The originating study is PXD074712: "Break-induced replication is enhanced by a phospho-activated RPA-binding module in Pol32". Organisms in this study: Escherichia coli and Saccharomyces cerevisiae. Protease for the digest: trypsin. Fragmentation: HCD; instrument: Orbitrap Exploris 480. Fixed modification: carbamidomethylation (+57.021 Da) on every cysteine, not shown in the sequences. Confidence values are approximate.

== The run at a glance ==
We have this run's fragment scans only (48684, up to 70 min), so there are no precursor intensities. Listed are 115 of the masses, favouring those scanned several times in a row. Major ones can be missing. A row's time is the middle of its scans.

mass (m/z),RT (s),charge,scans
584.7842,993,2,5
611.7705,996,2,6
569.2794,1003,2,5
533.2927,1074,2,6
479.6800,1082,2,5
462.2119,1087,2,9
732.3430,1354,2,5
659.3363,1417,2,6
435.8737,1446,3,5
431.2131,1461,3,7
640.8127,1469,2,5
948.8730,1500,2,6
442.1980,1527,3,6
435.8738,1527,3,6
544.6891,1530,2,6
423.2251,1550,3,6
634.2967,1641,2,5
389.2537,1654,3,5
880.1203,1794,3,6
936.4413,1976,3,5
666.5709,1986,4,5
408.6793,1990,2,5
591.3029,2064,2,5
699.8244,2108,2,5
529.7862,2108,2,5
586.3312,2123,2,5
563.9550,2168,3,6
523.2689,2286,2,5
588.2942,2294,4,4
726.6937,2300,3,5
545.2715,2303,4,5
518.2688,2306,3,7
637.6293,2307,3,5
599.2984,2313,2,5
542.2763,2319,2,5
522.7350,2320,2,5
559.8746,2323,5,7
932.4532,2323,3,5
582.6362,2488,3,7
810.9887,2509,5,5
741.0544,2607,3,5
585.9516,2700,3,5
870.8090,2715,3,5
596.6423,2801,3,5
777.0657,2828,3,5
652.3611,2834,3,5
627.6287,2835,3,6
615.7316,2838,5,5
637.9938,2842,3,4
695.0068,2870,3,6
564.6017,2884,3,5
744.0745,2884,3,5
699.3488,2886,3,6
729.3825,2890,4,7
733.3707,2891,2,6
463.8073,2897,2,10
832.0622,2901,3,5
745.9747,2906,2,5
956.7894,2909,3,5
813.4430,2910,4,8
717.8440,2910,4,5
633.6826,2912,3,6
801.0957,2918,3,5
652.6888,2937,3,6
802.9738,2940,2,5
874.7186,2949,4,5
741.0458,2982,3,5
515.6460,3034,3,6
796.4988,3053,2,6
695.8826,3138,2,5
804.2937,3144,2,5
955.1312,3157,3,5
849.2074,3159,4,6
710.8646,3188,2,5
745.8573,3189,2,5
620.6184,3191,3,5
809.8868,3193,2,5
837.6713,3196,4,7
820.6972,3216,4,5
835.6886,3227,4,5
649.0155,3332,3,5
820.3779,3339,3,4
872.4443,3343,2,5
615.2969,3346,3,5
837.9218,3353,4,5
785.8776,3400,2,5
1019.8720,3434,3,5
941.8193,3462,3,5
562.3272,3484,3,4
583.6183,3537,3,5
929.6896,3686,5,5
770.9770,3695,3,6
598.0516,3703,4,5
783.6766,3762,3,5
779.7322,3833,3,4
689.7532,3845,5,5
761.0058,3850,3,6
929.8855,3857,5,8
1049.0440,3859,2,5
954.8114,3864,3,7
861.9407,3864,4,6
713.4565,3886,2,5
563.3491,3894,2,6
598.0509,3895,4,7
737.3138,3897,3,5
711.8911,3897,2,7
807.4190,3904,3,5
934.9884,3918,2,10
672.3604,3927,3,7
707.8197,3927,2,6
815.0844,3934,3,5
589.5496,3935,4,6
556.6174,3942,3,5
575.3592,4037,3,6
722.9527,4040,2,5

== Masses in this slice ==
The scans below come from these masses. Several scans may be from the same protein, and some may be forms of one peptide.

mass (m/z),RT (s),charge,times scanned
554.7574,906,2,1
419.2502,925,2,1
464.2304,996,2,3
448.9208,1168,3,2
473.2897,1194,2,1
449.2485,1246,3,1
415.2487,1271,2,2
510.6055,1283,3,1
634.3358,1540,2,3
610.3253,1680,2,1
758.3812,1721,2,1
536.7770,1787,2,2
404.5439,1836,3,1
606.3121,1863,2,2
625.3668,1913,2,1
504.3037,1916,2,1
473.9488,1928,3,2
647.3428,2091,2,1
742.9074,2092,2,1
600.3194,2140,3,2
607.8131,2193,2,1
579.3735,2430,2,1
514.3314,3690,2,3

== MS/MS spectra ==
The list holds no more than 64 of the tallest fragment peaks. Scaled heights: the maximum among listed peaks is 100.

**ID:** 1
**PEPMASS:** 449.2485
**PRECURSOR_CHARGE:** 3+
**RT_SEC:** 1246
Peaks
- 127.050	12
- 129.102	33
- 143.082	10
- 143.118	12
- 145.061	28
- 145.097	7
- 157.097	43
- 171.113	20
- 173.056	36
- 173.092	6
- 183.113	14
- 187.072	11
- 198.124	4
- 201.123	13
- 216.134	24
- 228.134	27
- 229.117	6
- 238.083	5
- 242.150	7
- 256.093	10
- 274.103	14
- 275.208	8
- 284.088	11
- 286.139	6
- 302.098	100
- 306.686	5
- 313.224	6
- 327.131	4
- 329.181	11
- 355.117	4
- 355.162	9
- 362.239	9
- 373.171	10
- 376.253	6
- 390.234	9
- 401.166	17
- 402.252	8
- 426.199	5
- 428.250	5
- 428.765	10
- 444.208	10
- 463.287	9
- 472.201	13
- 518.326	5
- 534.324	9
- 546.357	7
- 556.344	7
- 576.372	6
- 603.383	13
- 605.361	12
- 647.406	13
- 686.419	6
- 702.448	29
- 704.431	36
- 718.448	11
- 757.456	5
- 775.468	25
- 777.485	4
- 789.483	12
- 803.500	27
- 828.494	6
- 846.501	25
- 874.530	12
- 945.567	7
Fragment matches: 702.448: y7 | 803.500: y8 +T | 402.252: y8^2 | 874.530: y9 +A | 945.567: y10 +A | 173.056: b2 +N[Deamidated]G | 302.098: b3 +E | 401.166: b4 +V | 472.201: b5 +A | 129.102: y1-H2O | 216.134: y2-H2O | 201.123: y4-NH3^2 | 556.344: y6-H2O | 428.765: y9-H2O^2 | 284.088: b3-H2O | 145.061: a2 | 274.103: a3 | 373.171: a4 | 444.208: a5 | 228.134: VGA internal | 242.150: VAA internal | 286.139: GEV internal | 329.181: GALS internal
Peptide matches: {"N[Deamidated]GEVAATKVGALSK": "highly likely"}

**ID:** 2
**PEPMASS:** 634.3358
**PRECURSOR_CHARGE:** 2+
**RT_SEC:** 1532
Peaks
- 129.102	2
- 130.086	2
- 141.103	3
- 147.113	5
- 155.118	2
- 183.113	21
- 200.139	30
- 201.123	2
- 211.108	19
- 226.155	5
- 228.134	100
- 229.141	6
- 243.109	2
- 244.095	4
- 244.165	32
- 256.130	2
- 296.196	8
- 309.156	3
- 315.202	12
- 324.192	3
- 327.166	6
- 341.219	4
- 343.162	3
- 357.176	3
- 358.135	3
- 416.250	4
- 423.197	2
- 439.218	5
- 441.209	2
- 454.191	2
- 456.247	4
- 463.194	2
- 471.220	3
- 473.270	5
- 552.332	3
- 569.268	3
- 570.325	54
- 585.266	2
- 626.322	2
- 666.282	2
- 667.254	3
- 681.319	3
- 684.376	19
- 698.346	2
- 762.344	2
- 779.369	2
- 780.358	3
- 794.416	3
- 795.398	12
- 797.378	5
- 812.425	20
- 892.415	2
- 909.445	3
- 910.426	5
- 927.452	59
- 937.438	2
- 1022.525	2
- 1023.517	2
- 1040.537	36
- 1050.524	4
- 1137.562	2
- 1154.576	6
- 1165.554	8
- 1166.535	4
Fragment matches: 147.113: y1 +K | 244.165: y2 +P | 315.202: y3 +A | 416.250: y4 +T | 473.270: y5 +G | 570.325: y6 +P | 812.425: y8 +QN | 927.452: y9 +D | 1040.537: y10 +I | 1154.576: y11 +N | 228.134: b2 +LN | 341.219: b3 +I | 456.247: b4 +D | 698.346: b6 +QN | 795.398: b7 +P | 129.102: y1-H2O | 130.086: y1-NH3 | 226.155: y2-H2O | 794.416: y8-H2O | 909.445: y9-H2O | 910.426: y9-NH3 | 1022.525: y10-H2O | 1023.517: y10-NH3 | 1137.562: y11-NH3 | 211.108: b2-NH3 | 324.192: b3-NH3 | 439.218: b4-NH3 | 681.319: b6-NH3 | 200.139: a2 | 243.109: QN internal | 256.130: PGT internal | 327.166: PGTA internal | 343.162: NID internal | 357.176: IDQ internal | 358.135: DQN internal | 471.220: NIDQ internal
Peptide matches: {"LNIDQNPGTAPK": "almost certain"}

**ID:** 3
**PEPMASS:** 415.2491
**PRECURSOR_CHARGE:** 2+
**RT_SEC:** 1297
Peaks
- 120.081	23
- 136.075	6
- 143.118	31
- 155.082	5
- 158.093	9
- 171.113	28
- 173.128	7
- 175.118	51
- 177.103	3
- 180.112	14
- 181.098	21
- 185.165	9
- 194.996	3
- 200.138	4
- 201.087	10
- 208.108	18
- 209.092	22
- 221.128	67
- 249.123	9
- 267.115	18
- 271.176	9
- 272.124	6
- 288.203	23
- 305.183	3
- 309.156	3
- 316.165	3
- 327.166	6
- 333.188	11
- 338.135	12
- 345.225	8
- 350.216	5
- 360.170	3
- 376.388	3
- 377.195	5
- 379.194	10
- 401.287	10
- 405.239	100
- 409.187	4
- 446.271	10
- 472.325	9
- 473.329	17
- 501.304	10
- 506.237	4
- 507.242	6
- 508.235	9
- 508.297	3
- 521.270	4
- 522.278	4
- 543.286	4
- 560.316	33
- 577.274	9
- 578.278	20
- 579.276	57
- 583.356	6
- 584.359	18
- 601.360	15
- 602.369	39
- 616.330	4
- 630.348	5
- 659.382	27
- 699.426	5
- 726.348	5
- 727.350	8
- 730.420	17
Fragment matches: 175.118: y1 +R | 333.188: y3 +SA | 446.271: y4 +I | 560.316: y5 +N | 659.382: y6 +V | 730.420: y7 +A | 171.113: b2 +VA | 158.093: y1-NH3 | 316.165: y3-NH3 | 543.286: y5-NH3 | 143.118: a2
Peptide matches: {"VAVNISAR": "almost certain"}

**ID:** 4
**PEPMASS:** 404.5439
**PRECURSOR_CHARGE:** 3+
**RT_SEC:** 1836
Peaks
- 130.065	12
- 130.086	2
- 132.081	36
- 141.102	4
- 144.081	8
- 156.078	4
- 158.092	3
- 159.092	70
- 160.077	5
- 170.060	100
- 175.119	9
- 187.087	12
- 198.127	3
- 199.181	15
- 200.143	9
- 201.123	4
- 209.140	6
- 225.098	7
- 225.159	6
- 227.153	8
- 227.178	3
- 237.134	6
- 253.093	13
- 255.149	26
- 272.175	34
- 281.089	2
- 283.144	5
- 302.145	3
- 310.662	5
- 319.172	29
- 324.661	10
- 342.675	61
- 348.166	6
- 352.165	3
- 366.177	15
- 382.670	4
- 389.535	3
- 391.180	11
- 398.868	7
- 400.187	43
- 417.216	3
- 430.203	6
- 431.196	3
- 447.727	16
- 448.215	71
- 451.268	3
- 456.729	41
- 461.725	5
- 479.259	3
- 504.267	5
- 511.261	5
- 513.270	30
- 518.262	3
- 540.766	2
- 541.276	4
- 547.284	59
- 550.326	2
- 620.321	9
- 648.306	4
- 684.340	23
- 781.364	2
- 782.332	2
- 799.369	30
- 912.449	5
Fragment matches: 175.119: y1 +R | 319.172: y3 +GS | 448.215: y4 +E | 547.284: y5 +V | 684.340: y6 +H | 342.675: y6^2 | 799.369: y7 +D | 400.187: y7^2 | 912.449: y8 +L | 456.729: y8^2 | 513.270: y9^2 +I | 158.092: y1-NH3 | 302.145: y3-NH3 | 430.203: y4-H2O | 781.364: y7-H2O | 782.332: y7-NH3 | 391.180: y7-H2O^2 | 447.727: y8-H2O^2 | 504.267: y9-H2O^2 | 272.175: a2 | 398.868: prec-NH3^3 | 209.140: HV-CO internal | 225.098: DH-CO internal | 237.134: HV internal | 253.093: DH internal | 366.177: LDH internal | 479.259: ILDH internal | 159.092: imm W
Peptide matches: {"WILDHVEGSR": "almost certain"}

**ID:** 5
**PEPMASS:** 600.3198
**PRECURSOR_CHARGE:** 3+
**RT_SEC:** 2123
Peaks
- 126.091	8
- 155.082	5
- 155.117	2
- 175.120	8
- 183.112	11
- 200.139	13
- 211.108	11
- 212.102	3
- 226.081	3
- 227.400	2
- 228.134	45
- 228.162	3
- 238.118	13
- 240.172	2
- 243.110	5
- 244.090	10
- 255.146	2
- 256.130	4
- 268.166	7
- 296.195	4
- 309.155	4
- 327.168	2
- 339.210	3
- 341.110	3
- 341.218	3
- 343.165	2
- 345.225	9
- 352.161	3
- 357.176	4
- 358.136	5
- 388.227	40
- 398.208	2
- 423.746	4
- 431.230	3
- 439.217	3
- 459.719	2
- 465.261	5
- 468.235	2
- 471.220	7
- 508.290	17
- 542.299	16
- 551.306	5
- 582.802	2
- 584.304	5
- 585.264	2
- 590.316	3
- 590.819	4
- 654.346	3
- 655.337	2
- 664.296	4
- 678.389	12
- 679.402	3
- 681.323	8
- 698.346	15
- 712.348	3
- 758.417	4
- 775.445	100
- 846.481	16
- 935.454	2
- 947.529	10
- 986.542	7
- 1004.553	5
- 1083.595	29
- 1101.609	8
Relative to scan 2, the neutral mass is about 531.28 Da heavier. Shared peaks include that scan's b2, b3 and b6. Shifted by that mass: that scan's y1 to 678.389 (y5 here), y2 to 775.445 (y6 here), y3 to 846.481 (y7 here), y4 to 947.529 (y8 here), y5 to 1004.553 (y9 here).
Fragment matches: 175.120: y1 +R | 345.225: y3 +GI | 508.290: y4 +Y | 678.389: y5 +K[Acetyl] | 775.445: y6 +P | 388.227: y6^2 | 846.481: y7 +A | 423.746: y7^2 | 947.529: y8 +T | 1004.553: y9 +G | 1101.609: y10 +P | 551.306: y10^2 | 228.134: b2 +LN | 341.218: b3 +I | 584.304: b5 +DQ | 698.346: b6 +N | 758.417: y6-NH3 | 465.261: y8-H2O^2 | 986.542: y9-H2O | 1083.595: y10-H2O | 542.299: y10-H2O^2 | 211.108: b2-NH3 | 439.217: b4-NH3 | 681.323: b6-NH3 | 935.454: b9-H2O | 200.139: a2 | 155.082: PG internal | 212.102: NP internal | 238.118: PGT-H2O internal | 240.172: PK[Acetyl]-CO internal | 243.110: QN internal | 244.090: DQ internal | 256.130: PGT internal | 268.166: PK[Acetyl] internal | 327.168: PGTA internal | 357.176: IDQ internal | 358.136: DQN internal | 431.230: PK[Acetyl]Y internal | 471.220: NIDQ internal | 126.091: imm K(ac)-NH3
Peptide matches: {"LNIDQNPGTAPK[Acetyl]YGIR": "highly likely"}

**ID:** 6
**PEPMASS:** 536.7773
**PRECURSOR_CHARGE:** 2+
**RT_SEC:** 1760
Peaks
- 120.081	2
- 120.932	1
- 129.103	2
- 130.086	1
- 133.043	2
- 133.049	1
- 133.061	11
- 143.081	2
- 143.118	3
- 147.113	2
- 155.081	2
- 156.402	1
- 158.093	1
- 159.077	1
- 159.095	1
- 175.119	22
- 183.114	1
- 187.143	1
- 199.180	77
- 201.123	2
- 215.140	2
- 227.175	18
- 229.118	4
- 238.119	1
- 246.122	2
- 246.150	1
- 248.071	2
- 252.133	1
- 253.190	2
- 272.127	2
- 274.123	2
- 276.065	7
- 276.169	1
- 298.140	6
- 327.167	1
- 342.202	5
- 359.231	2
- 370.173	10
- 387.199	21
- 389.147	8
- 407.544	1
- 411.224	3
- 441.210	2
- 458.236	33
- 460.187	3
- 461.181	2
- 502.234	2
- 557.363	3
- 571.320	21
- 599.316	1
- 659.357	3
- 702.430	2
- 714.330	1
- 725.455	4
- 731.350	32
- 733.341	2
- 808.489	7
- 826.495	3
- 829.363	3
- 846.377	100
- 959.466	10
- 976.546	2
Fragment matches: 175.119: y1 +R | 387.199: y3 +PD | 458.236: y4 +A | 571.320: y5 +L | 731.350: y6 +C | 846.377: y7 +D | 959.466: y8 +I | 227.175: b2 +LI | 342.202: b3 +D | 502.234: b4 +C | 158.093: y1-NH3 | 370.173: y3-NH3 | 441.210: y4-NH3 | 714.330: y6-NH3 | 199.180: a2 | 201.123: ID-CO internal | 229.118: ID internal | 248.071: DC-CO internal | 274.123: CL internal | 276.065: DC internal | 389.147: IDC internal | 460.187: DCLA internal | 133.043: imm C(cam)
Peptide matches: {"LIDCLAPDR": "almost certain"}

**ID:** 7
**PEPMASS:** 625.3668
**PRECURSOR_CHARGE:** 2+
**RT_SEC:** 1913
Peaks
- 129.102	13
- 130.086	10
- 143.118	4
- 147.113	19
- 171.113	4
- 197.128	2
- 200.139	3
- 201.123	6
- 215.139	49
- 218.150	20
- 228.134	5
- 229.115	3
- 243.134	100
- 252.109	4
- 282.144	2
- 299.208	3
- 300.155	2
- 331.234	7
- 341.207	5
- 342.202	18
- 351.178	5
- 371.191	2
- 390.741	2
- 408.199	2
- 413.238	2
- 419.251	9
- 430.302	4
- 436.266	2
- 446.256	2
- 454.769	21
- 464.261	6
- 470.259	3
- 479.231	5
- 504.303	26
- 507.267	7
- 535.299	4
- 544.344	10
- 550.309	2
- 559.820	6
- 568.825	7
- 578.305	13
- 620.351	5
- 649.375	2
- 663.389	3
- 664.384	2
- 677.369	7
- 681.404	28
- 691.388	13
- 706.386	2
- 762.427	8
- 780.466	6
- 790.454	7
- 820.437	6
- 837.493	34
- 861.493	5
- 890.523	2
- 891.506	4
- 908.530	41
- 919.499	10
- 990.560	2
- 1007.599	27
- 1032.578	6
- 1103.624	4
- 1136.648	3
Fragment matches: 147.113: y1 +K | 218.150: y2 +A | 331.234: y3 +L | 430.302: y4 +V | 544.344: y5 +N | 681.404: y6 +H | 341.207: y6^2 | 780.466: y7 +V | 390.741: y7^2 | 837.493: y8 +G | 419.251: y8^2 | 908.530: y9 +A | 454.769: y9^2 | 1007.599: y10 +V | 504.303: y10^2 | 1136.648: y11 +E | 568.825: y11^2 | 243.134: b2 +LE | 342.202: b3 +V | 413.238: b4 +A | 470.259: b5 +G | 706.386: b7 +VH | 820.437: b8 +N | 919.499: b9 +V | 1032.578: b10 +L | 1103.624: b11 +A | 129.102: y1-H2O | 130.086: y1-NH3 | 200.139: y2-H2O | 201.123: y2-NH3 | 664.384: y6-NH3 | 891.506: y9-NH3 | 446.256: y9-NH3^2 | 559.820: y11-H2O^2 | 215.139: a2 | 143.118: VA-CO internal | 171.113: VA internal | 228.134: VAG internal | 252.109: HN internal | 282.144: EVA-H2O internal | 300.155: EVA internal | 351.178: VHN internal | 408.199: GVHN internal | 464.261: HNVL internal
Peptide matches: {"LEVAGVHNVLAK": "almost certain"}

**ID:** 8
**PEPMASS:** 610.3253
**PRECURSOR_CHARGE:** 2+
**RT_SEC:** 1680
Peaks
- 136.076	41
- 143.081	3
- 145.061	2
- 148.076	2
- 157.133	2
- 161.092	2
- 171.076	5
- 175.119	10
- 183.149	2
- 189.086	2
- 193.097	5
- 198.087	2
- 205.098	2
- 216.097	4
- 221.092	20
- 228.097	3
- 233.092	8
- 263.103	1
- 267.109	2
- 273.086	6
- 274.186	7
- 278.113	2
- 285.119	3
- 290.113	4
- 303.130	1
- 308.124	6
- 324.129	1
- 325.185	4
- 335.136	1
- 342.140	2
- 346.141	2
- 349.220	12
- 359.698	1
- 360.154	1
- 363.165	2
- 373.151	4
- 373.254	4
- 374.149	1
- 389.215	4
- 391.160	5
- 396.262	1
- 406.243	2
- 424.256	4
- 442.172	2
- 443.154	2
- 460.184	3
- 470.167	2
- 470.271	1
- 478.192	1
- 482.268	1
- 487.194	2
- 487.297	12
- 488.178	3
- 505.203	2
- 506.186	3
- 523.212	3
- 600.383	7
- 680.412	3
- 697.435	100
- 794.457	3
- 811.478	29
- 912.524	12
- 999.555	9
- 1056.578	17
Fragment matches: 175.119: y1 +R | 274.186: y2 +V | 373.254: y3 +V | 487.297: y4 +N | 600.383: y5 +I | 697.435: y6 +P | 349.220: y6^2 | 811.478: y7 +N | 406.243: y7^2 | 912.524: y8 +T | 999.555: y9 +S | 1056.578: y10 +G | 221.092: b2 +YG | 308.124: b3 +S | 523.212: b5 +TN | 470.271: y4-NH3 | 680.412: y6-NH3 | 794.457: y7-NH3 | 290.113: b3-H2O | 391.160: b4-H2O | 505.203: b5-H2O | 506.186: b5-NH3 | 193.097: a2 | 145.061: GS internal | 161.092: ST-CO internal | 171.076: ST-H2O internal | 189.086: ST internal | 198.087: TN-H2O internal | 216.097: TN internal | 285.119: STN-H2O internal | 303.130: STN internal | 325.185: NPI internal | 424.256: PINV internal | 136.076: imm Y
Peptide matches: {"YGSTNPINVVR": "almost certain"}

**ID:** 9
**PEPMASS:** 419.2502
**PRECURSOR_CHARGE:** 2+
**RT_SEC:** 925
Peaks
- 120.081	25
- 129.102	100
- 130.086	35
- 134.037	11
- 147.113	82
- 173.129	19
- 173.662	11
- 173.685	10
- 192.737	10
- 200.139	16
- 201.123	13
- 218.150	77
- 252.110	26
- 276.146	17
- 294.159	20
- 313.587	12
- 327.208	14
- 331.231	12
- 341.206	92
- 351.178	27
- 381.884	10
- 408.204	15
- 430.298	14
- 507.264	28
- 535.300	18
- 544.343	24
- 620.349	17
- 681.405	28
Relative to scan 7, the neutral mass is about 412.23 Da lighter. Recurring here: that scan's y1, y2, y3, y4, y5, y6 and y6^2. Moved by the same mass: scan 7's b7 to 294.159 (b3 here), b8 to 408.204 (b4 here), b9 to 507.264 (b5 here), b10 to 620.349 (b6 here).
Fragment matches: 147.113: y1 +K | 218.150: y2 +A | 331.231: y3 +L | 430.298: y4 +V | 544.343: y5 +N | 681.405: y6 +H | 341.206: y6^2 | 294.159: b3 +GVH | 408.204: b4 +N | 507.264: b5 +V | 620.349: b6 +L | 130.086: y1-NH3 | 200.139: y2-H2O | 201.123: y2-NH3 | 276.146: b3-H2O | 129.102: a2 | 252.110: HN internal | 351.178: VHN internal
Peptide matches: {"GVHNVLAK": "almost certain"}

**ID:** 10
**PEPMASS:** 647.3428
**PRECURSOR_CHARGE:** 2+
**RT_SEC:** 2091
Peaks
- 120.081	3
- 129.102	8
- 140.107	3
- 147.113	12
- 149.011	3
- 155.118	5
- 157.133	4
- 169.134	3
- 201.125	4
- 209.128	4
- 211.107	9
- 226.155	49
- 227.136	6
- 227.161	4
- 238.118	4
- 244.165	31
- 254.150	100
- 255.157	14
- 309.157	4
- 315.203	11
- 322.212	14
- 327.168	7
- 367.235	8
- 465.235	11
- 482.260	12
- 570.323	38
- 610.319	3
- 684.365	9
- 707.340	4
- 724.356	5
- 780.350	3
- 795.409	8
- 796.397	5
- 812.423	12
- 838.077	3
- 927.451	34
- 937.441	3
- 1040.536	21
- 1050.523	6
Relative to scan 2, this peptide measures about 26.01 Da heavier. The peaks in common include that scan's y1, y2, y3, y6, y8, y9 and y10. Moved by the same mass: scan 2's b2 to 254.150, b3 to 367.235, b4 to 482.260, b6 to 724.356.
Fragment matches: 147.113: y1 +K | 244.165: y2 +P | 315.203: y3 +A | 570.323: y6 +PGT | 684.365: y7 +N | 812.423: y8 +Q | 927.451: y9 +D | 1040.536: y10 +I | 140.107: b1 +[Delta:H(2)C(2)]-L | 254.150: b2 +N | 367.235: b3 +I | 482.260: b4 +D | 610.319: b5 +Q | 724.356: b6 +N | 1050.523: b10 | 129.102: y1-H2O | 227.136: y2-NH3 | 465.235: b4-NH3 | 707.340: b6-NH3 | 226.155: a2 | 327.168: PGTA internal
Peptide matches: {"[Delta:H(2)C(2)]-LNIDQNPGTAPK": "more likely than not"}

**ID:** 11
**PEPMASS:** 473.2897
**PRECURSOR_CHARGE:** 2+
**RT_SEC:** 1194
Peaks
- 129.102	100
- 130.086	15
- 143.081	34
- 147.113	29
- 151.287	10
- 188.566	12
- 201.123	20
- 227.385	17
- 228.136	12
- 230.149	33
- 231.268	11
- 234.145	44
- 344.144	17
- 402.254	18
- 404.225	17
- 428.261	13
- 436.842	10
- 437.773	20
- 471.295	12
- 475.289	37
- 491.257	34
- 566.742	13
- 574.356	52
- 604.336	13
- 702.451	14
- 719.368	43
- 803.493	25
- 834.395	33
Relative to scan 1, this peptide measures about 400.16 Da lighter. Shared peaks include scan 1's y7, y8 and y8^2.
Fragment matches: 147.113: y1 +K | 234.145: y2 +S | 475.289: y5 +GAL | 574.356: y6 +V | 702.451: y7 +K | 803.493: y8 +T | 402.254: y8^2 | 437.773: y9^2 +A | 143.081: b2 +AA | 471.295: b5 +TKV | 129.102: y1-H2O | 130.086: y1-NH3 | 201.123: LS internal | 228.136: VGA internal | 230.149: TK internal
Peptide matches: {"AATKVGALSK": "almost certain"}

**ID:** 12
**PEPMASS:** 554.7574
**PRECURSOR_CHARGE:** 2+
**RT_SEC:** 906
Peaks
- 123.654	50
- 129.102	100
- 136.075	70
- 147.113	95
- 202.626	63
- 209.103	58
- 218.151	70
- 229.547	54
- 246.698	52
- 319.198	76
Fragment matches: 147.113: y1 +K | 218.151: y2 +A | 319.198: y3 +T | 209.103: b2 +HA | 129.102: y1-H2O | 136.075: imm Y
Peptide matches: {"HADTAMYTAK": "highly likely"}

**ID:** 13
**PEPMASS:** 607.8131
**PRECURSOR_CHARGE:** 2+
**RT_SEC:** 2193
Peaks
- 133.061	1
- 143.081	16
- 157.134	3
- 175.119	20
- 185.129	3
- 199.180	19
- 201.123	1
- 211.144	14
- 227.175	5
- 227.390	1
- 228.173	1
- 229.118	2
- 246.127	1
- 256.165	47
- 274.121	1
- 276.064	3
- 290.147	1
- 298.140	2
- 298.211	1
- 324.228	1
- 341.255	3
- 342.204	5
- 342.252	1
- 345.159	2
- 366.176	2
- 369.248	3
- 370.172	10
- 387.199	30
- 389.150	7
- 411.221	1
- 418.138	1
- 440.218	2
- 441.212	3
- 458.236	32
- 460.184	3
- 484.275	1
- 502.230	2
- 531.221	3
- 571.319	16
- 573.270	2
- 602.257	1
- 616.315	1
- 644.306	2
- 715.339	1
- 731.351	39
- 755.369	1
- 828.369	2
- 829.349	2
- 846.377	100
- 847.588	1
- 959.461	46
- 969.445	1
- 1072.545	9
Relative to scan 6, this peptide measures about 142.07 Da heavier. Recurring here: that scan's y1, y3, y4, y5, y6, y7 and y8. Moved by the same mass: scan 6's b2 to 369.248 (b4 here), b3 to 484.275 (b5 here), b4 to 644.306 (b6 here).
Fragment matches: 175.119: y1 +R | 290.147: y2 +D | 387.199: y3 +P | 458.236: y4 +A | 571.319: y5 +L | 731.351: y6 +C | 366.176: y6^2 | 846.377: y7 +D | 959.461: y8 +I | 1072.545: y9 +L | 143.081: b2 +AA | 256.165: b3 +L | 369.248: b4 +I | 484.275: b5 +D | 644.306: b6 +C | 370.172: y3-NH3 | 441.212: y4-NH3 | 828.369: y7-H2O | 829.349: y7-NH3 | 228.173: a3 | 341.255: a4 | 616.315: a6 | 157.134: AL-CO internal | 185.129: AL internal | 199.180: LI-CO internal | 201.123: ID-CO internal | 227.175: LI internal | 229.118: ID internal | 246.127: CL-CO internal | 274.121: CL internal | 276.064: DC internal | 298.211: ALI internal | 342.204: LID internal | 345.159: CLA internal | 389.150: IDC internal | 460.184: DCLA internal | 502.230: LIDC internal
Peptide matches: {"AALIDCLAPDR": "almost certain"}

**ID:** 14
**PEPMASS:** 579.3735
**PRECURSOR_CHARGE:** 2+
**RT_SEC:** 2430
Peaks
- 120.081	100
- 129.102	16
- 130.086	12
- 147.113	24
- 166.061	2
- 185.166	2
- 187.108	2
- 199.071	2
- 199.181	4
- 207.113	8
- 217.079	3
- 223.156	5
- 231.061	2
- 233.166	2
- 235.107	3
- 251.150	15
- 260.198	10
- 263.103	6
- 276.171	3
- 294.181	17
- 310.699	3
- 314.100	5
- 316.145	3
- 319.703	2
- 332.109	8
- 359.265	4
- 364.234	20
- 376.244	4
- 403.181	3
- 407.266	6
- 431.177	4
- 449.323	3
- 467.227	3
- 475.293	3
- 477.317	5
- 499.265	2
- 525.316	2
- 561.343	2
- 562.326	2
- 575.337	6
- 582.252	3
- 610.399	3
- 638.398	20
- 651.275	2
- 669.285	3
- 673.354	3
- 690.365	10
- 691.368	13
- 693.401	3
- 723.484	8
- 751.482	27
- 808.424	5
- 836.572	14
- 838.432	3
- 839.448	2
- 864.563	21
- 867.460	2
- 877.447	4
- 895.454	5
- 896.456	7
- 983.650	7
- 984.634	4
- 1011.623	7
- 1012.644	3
Fragment matches: 147.113: y1 +K | 294.181: y2 +F | 407.266: y3 +L | 525.316: b5 | 638.398: b6 +L | 319.703: b6^2 | 751.482: b7 +L | 376.244: b7^2 | 864.563: b8 +L | 1011.623: b9 +F | 129.102: y1-H2O | 130.086: y1-NH3 | 276.171: y2-H2O | 310.699: b6-H2O^2 | 610.399: a6 | 723.484: a7 | 836.572: a8 | 120.081: imm F
Peptide matches: {"RGIPTLLLFK": "almost certain"}

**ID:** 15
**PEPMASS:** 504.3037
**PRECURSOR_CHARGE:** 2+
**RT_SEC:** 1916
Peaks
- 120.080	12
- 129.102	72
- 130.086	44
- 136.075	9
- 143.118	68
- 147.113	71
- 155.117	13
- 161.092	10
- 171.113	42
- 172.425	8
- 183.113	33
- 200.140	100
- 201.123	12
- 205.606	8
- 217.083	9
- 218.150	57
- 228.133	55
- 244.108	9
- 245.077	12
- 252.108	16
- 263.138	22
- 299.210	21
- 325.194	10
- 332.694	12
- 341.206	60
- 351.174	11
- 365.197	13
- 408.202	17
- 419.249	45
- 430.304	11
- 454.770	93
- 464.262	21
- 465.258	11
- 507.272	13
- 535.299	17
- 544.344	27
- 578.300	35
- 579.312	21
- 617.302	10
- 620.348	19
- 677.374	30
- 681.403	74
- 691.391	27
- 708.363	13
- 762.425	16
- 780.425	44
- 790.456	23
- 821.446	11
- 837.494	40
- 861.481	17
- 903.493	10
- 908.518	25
Compared with scan 9, the neutral mass is about 170.11 Da heavier. The peaks in common include scan 9's y1, y2, y4, y5, y6 and y6^2. Shifted by that mass: scan 9's b3 to 464.262 (b5 here), b4 to 578.300 (b6 here), b5 to 677.374 (b7 here), b6 to 790.456 (b8 here).
Fragment matches: 147.113: y1 +K | 218.150: y2 +A | 430.304: y4 +VL | 544.344: y5 +N | 681.403: y6 +H | 341.206: y6^2 | 837.494: y8 +GV | 419.249: y8^2 | 454.770: y9^2 +A | 171.113: b2 +VA | 228.133: b3 +G | 464.262: b5 +VH | 578.300: b6 +N | 677.374: b7 +V | 790.456: b8 +L | 129.102: y1-H2O | 130.086: y1-NH3 | 201.123: y2-NH3 | 332.694: y6-NH3^2 | 143.118: a2 | 200.140: a3 | 252.108: HN internal | 408.202: GVHN internal
Peptide matches: {"VAGVHNVLAK": "almost certain"}

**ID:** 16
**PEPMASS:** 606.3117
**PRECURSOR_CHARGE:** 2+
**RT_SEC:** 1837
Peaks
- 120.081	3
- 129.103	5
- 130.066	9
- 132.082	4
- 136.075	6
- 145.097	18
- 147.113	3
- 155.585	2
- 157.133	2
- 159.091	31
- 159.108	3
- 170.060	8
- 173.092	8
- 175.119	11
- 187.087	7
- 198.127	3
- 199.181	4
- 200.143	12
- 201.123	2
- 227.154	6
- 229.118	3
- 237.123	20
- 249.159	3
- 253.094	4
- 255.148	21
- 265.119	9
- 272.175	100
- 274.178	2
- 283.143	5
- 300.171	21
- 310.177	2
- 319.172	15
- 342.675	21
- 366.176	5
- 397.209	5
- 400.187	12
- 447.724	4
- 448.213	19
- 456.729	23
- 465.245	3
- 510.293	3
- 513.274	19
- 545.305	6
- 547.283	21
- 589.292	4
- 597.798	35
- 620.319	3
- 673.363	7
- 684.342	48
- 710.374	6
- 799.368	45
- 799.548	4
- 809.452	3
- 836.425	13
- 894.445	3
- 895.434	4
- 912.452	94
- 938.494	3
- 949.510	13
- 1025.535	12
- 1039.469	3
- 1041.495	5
The same neutral mass as scan 4, at another charge and at about the same time. Shared peaks include that scan's y5, y6, y6^2, y7, y7^2, y8, y8^2 and y9^2.
Fragment matches: 175.119: y1 +R | 319.172: y3 +GS | 448.213: y4 +E | 547.283: y5 +V | 684.342: y6 +H | 342.675: y6^2 | 799.368: y7 +D | 400.187: y7^2 | 912.452: y8 +L | 456.729: y8^2 | 1025.535: y9 +I | 513.274: y9^2 | 300.171: b2 +WI | 894.445: y8-H2O | 895.434: y8-NH3 | 447.724: y8-H2O^2 | 272.175: a2 | 597.798: prec-NH3^2 | 201.123: LD-CO internal | 229.118: LD internal | 253.094: DH internal | 366.176: LDH internal | 465.245: LDHV internal | 159.091: imm W
Peptide matches: {"WILDHVEGSR": "almost certain"}

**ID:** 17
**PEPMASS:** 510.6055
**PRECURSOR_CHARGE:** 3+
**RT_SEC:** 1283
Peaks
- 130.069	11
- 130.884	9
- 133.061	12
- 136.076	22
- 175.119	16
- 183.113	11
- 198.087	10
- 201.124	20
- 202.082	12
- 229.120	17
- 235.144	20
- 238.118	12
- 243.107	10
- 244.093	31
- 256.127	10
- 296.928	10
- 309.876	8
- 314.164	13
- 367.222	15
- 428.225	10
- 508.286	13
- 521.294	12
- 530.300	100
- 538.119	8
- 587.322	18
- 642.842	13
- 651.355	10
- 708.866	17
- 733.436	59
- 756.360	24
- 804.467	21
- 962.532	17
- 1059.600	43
Fragment matches: 175.119: y1 +R | 508.286: y4 +YGI | 733.436: y6 +PK | 367.222: y6^2 | 804.467: y7 +A | 962.532: y9 +GT | 1059.600: y10 +P | 530.300: y10^2 | 587.322: y11^2 +N | 651.355: y12^2 +Q | 708.866: y13^2 +D | 229.120: b2 +ID | 521.294: y10-H2O^2 | 642.842: y12-NH3^2 | 201.124: a2 | 238.118: PGT-H2O internal | 243.107: QN internal | 244.093: DQ internal | 256.127: PGT internal | 136.076: imm Y
Peptide matches: {"IDQNPGTAPKYGIR": "almost certain"}

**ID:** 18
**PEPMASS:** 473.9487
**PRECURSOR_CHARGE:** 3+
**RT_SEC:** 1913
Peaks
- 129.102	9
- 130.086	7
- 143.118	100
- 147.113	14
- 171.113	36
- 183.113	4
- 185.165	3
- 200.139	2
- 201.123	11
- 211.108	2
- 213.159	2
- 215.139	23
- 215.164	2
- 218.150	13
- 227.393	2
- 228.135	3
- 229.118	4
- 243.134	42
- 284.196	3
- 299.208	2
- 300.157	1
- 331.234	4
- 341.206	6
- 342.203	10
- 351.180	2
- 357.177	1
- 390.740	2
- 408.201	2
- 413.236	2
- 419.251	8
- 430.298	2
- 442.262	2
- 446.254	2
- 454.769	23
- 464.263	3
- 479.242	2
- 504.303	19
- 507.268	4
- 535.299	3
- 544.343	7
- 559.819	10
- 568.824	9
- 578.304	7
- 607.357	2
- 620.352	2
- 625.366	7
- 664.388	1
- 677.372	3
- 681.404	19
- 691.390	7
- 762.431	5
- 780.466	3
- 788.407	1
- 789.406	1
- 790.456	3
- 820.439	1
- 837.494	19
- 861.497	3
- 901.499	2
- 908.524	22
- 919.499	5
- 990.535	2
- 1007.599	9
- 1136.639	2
Against scan 7, this peptide measures about 170.11 Da heavier. Shared peaks include that scan's y8, y8^2, y9, y9^2, y10, y10^2, y11 and y11^2. Moved by the same mass: that scan's b2 to 413.236 (b4 here), b8 to 990.535 (b10 here).
Fragment matches: 147.113: y1 +K | 218.150: y2 +A | 331.234: y3 +L | 430.298: y4 +V | 544.343: y5 +N | 681.404: y6 +H | 341.206: y6^2 | 780.466: y7 +V | 390.740: y7^2 | 837.494: y8 +G | 419.251: y8^2 | 908.524: y9 +A | 454.769: y9^2 | 1007.599: y10 +V | 504.303: y10^2 | 1136.639: y11 +E | 568.824: y11^2 | 625.366: y12^2 +L | 171.113: b2 +AV | 284.196: b3 +L | 413.236: b4 +E | 990.535: b10 | 129.102: y1-H2O | 130.086: y1-NH3 | 200.139: y2-H2O | 201.123: y2-NH3 | 446.254: y9-NH3^2 | 559.819: y11-H2O^2 | 143.118: a2 | 185.165: VL-CO internal | 211.108: EV-H2O internal | 213.159: VL internal | 215.139: LE-CO internal | 228.135: VAG internal | 229.118: EV internal | 243.134: LE internal | 300.157: EVA internal | 342.203: VLE internal | 351.180: VHN internal | 357.177: EVAG internal | 408.201: GVHN internal | 464.263: HNVL internal
Peptide matches: {"AVLEVAGVHNVLAK": "almost certain"}

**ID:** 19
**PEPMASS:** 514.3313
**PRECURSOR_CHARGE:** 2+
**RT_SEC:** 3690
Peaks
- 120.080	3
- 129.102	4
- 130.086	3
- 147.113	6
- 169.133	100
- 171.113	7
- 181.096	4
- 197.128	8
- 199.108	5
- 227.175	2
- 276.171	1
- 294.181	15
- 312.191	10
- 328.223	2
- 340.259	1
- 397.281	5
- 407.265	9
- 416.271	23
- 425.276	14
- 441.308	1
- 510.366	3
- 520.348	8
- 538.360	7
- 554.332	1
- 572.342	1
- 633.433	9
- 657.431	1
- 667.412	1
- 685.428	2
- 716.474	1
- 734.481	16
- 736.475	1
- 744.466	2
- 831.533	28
Relative to scan 14, this peptide measures about 130.08 Da lighter. The peaks in common include that scan's y1 and y3. Moved by the same mass: that scan's b8 to 734.481 (b7 here).
Fragment matches: 147.113: y1 +K | 407.265: y3 +LF | 520.348: y4 +L | 633.433: y5 +L | 831.533: y7 +PT | 416.271: y7^2 | 197.128: b2 +[Delta:H(2)C(2)]-GI | 294.181: b3 +P | 734.481: b7 | 129.102: y1-H2O | 130.086: y1-NH3 | 276.171: b3-H2O | 716.474: b7-H2O | 169.133: a2 | 171.113: PT-CO internal | 181.096: PT-H2O internal | 199.108: PT internal | 227.175: LL internal | 312.191: IPT internal | 328.223: TLL internal | 340.259: LLL internal | 425.276: IPTL internal | 441.308: TLLL internal | 538.360: PTLLL internal | 685.428: PTLLLF internal | 120.080: imm F
Peptide matches: {"[Delta:H(2)C(2)]-GIPTLLLFK": "highly likely"}

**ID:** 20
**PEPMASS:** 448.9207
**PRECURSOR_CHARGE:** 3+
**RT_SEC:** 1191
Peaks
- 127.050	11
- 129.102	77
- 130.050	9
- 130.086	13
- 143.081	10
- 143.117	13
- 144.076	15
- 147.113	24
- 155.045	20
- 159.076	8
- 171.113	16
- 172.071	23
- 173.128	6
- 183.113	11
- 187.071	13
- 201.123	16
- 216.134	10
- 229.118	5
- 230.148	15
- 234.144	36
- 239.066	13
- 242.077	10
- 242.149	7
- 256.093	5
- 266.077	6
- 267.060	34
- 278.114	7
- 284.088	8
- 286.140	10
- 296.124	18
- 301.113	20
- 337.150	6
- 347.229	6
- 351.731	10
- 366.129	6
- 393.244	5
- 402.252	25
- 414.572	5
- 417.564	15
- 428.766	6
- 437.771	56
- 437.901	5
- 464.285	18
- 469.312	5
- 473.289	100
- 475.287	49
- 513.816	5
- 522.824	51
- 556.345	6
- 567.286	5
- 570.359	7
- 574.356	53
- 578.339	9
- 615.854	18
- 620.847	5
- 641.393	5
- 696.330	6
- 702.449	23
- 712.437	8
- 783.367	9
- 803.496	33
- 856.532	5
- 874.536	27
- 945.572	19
Relative to scan 1, this peptide measures about 0.98 Da lighter. The peaks in common include scan 1's y7, y8, y8^2, y9 and y10. Shifted by that mass: that scan's b2 to 172.071, b3 to 301.113.
Fragment matches: 147.113: y1 +K | 234.144: y2 +S | 347.229: y3 +L | 475.287: y5 +GA | 574.356: y6 +V | 702.449: y7 +K | 351.731: y7^2 | 803.496: y8 +T | 402.252: y8^2 | 874.536: y9 +A | 437.771: y9^2 | 945.572: y10 +A | 473.289: y10^2 | 522.824: y11^2 +V | 615.854: y13^2 +GE | 172.071: b2 +NG | 301.113: b3 +E | 129.102: y1-H2O | 130.086: y1-NH3 | 216.134: y2-H2O | 201.123: y4-NH3^2 | 556.345: y6-H2O | 393.244: y8-H2O^2 | 856.532: y9-H2O | 428.766: y9-H2O^2 | 464.285: y10-H2O^2 | 513.816: y11-H2O^2 | 578.339: y12-H2O^2 | 155.045: b2-NH3 | 284.088: b3-NH3 | 144.076: a2 | 143.081: AA internal | 143.117: VA-CO internal | 159.076: GE-CO internal | 171.113: VA internal | 187.071: GE internal | 229.118: EV internal | 230.148: TK internal | 242.149: VAA internal | 286.140: GEV internal
Peptide matches: {"NGEVAATKVGALSK": "almost certain"}

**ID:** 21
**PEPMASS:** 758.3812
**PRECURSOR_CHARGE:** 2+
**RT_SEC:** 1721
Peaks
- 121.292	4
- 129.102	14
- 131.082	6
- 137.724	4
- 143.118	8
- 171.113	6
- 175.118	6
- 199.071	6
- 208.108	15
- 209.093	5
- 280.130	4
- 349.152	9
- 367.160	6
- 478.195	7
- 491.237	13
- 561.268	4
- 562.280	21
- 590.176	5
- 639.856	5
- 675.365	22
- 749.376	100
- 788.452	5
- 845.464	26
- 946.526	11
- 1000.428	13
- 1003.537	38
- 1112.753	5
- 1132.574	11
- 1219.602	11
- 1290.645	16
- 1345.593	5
Fragment matches: 175.118: y1 +R | 491.237: y5 | 562.280: y6 +A | 675.365: y7 +I | 788.452: y8 +I | 845.464: y9 +G | 946.526: y10 +T | 1003.537: y11 +G | 1132.574: y12 +E | 1219.602: y13 +S | 1290.645: y14 +A | 208.108: b2-H2O | 209.093: b2-NH3 | 280.130: b3-NH3 | 367.160: b4-NH3 | 749.376: prec-H2O^2 | 143.118: GI-CO internal | 171.113: GI internal
Peptide matches: {"QPASEGTGIIAGGAMR": "almost certain"}

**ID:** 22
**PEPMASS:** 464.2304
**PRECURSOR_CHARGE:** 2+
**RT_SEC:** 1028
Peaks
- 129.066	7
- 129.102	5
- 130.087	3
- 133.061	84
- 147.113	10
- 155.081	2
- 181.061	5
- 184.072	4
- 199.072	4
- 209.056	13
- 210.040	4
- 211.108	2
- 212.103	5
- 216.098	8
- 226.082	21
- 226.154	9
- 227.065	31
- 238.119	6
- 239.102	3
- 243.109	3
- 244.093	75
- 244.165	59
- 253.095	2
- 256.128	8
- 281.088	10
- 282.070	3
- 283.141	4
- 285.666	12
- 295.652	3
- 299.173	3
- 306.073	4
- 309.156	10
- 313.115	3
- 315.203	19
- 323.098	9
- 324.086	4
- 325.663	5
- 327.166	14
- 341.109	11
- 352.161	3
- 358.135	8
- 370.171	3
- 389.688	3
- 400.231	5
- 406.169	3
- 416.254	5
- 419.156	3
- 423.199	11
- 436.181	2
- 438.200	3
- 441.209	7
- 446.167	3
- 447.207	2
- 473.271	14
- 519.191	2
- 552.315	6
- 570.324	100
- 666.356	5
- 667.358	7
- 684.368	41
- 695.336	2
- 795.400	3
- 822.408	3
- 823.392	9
Compared with scan 2, the neutral mass is about 340.21 Da lighter. Recurring here: that scan's y1, y2, y3, y4, y5 and y6. Shifted by that mass: scan 2's b6 to 358.135 (b3 here).
Fragment matches: 147.113: y1 +K | 244.165: y2 +P | 315.203: y3 +A | 416.254: y4 +T | 473.271: y5 +G | 570.324: y6 +P | 285.666: y6^2 | 684.368: y7 +N | 244.093: b2 +DQ | 358.135: b3 +N | 129.102: y1-H2O | 130.087: y1-NH3 | 226.154: y2-H2O | 552.315: y6-H2O | 666.356: y7-H2O | 795.400: y8-NH3 | 226.082: b2-H2O | 227.065: b2-NH3 | 341.109: b3-NH3 | 216.098: a2 | 155.081: PG internal | 212.103: NP internal | 238.119: PGT-H2O internal | 243.109: QN internal | 256.128: PGT internal | 327.166: PGTA internal | 370.171: NPGT internal
Peptide matches: {"DQNPGTAPK": "almost certain"}

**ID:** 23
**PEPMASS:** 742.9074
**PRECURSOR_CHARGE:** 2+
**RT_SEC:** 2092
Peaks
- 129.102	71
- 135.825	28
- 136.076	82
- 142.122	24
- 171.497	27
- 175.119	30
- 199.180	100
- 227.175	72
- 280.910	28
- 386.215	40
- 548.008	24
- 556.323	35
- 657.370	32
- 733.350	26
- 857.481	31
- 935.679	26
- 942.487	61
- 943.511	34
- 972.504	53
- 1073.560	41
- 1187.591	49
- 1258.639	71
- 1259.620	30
Fragment matches: 175.119: y1 +R | 386.215: y3 +PN | 556.323: y5 +GL | 657.370: y6 +T | 857.481: y8 +SI | 972.504: y9 +D | 1073.560: y10 +T | 1187.591: y11 +N | 1258.639: y12 +A | 227.175: b2 +IL | 199.180: a2
Peptide matches: {"ILANTDSITGLPNR": "almost certain"}

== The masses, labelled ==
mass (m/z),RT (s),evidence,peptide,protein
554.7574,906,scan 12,HADTAMYTAK,pdeR
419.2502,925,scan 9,GVHNVLAK,rpsE
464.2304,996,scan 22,DQNPGTAPK,trxA
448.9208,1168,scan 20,NGEVAATKVGALSK,trxA
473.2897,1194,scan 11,AATKVGALSK,trxA
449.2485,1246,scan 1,N[Deamidated]GEVAATKVGALSK,trxA
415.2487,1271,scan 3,VAVNISAR,pdeR
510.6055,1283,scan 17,IDQNPGTAPKYGIR,trxA
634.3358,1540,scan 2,LNIDQNPGTAPK,trxA
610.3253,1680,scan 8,YGSTNPINVVR,rpsE
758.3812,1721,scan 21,QPASEGTGIIAGGAMR,rpsE
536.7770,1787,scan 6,LIDCLAPDR,ompA
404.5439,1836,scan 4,WILDHVEGSR,glpK
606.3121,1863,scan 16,WILDHVEGSR,glpK
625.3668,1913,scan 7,LEVAGVHNVLAK,rpsE
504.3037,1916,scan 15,VAGVHNVLAK,rpsE
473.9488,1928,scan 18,AVLEVAGVHNVLAK,rpsE
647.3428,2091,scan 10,[Delta:H(2)C(2)]-LNIDQNPGTAPK (uncertain),"trxA, if the peptide is right"
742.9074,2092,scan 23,ILANTDSITGLPNR,pdeR
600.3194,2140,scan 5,LNIDQNPGTAPK[Acetyl]YGIR,trxA
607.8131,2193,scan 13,AALIDCLAPDR,ompA
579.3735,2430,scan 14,RGIPTLLLFK,trxA
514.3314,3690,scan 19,[Delta:H(2)C(2)]-GIPTLLLFK,trxA

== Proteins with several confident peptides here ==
- Scans 1, 2, 5, 11, 14, 17, 19, 20 and 22: 8 peptides of Thioredoxin 1 (trxA, P0AA27). These scans cover residues 59-97 of its 109 residues. Scan 10 may belong here too.
- Scans 3, 12 and 23: 3 peptides of Cyclic di-GMP phosphodiesterase PdeR (pdeR, P77334). These scans cover residues 235-248, 376-385 and 495-502 of its 661 residues.
- Scans 6 and 13: 2 peptides of Outer membrane protein A (ompA, P0A911). These scans cover residues 318-328 of its 346 residues.
- Scans 7, 8, 9, 15, 18 and 21: 6 peptides of Small ribosomal subunit protein uS5 (rpsE, P0A7W3). These scans cover residues 97-126 and 128-138 of its 167 residues.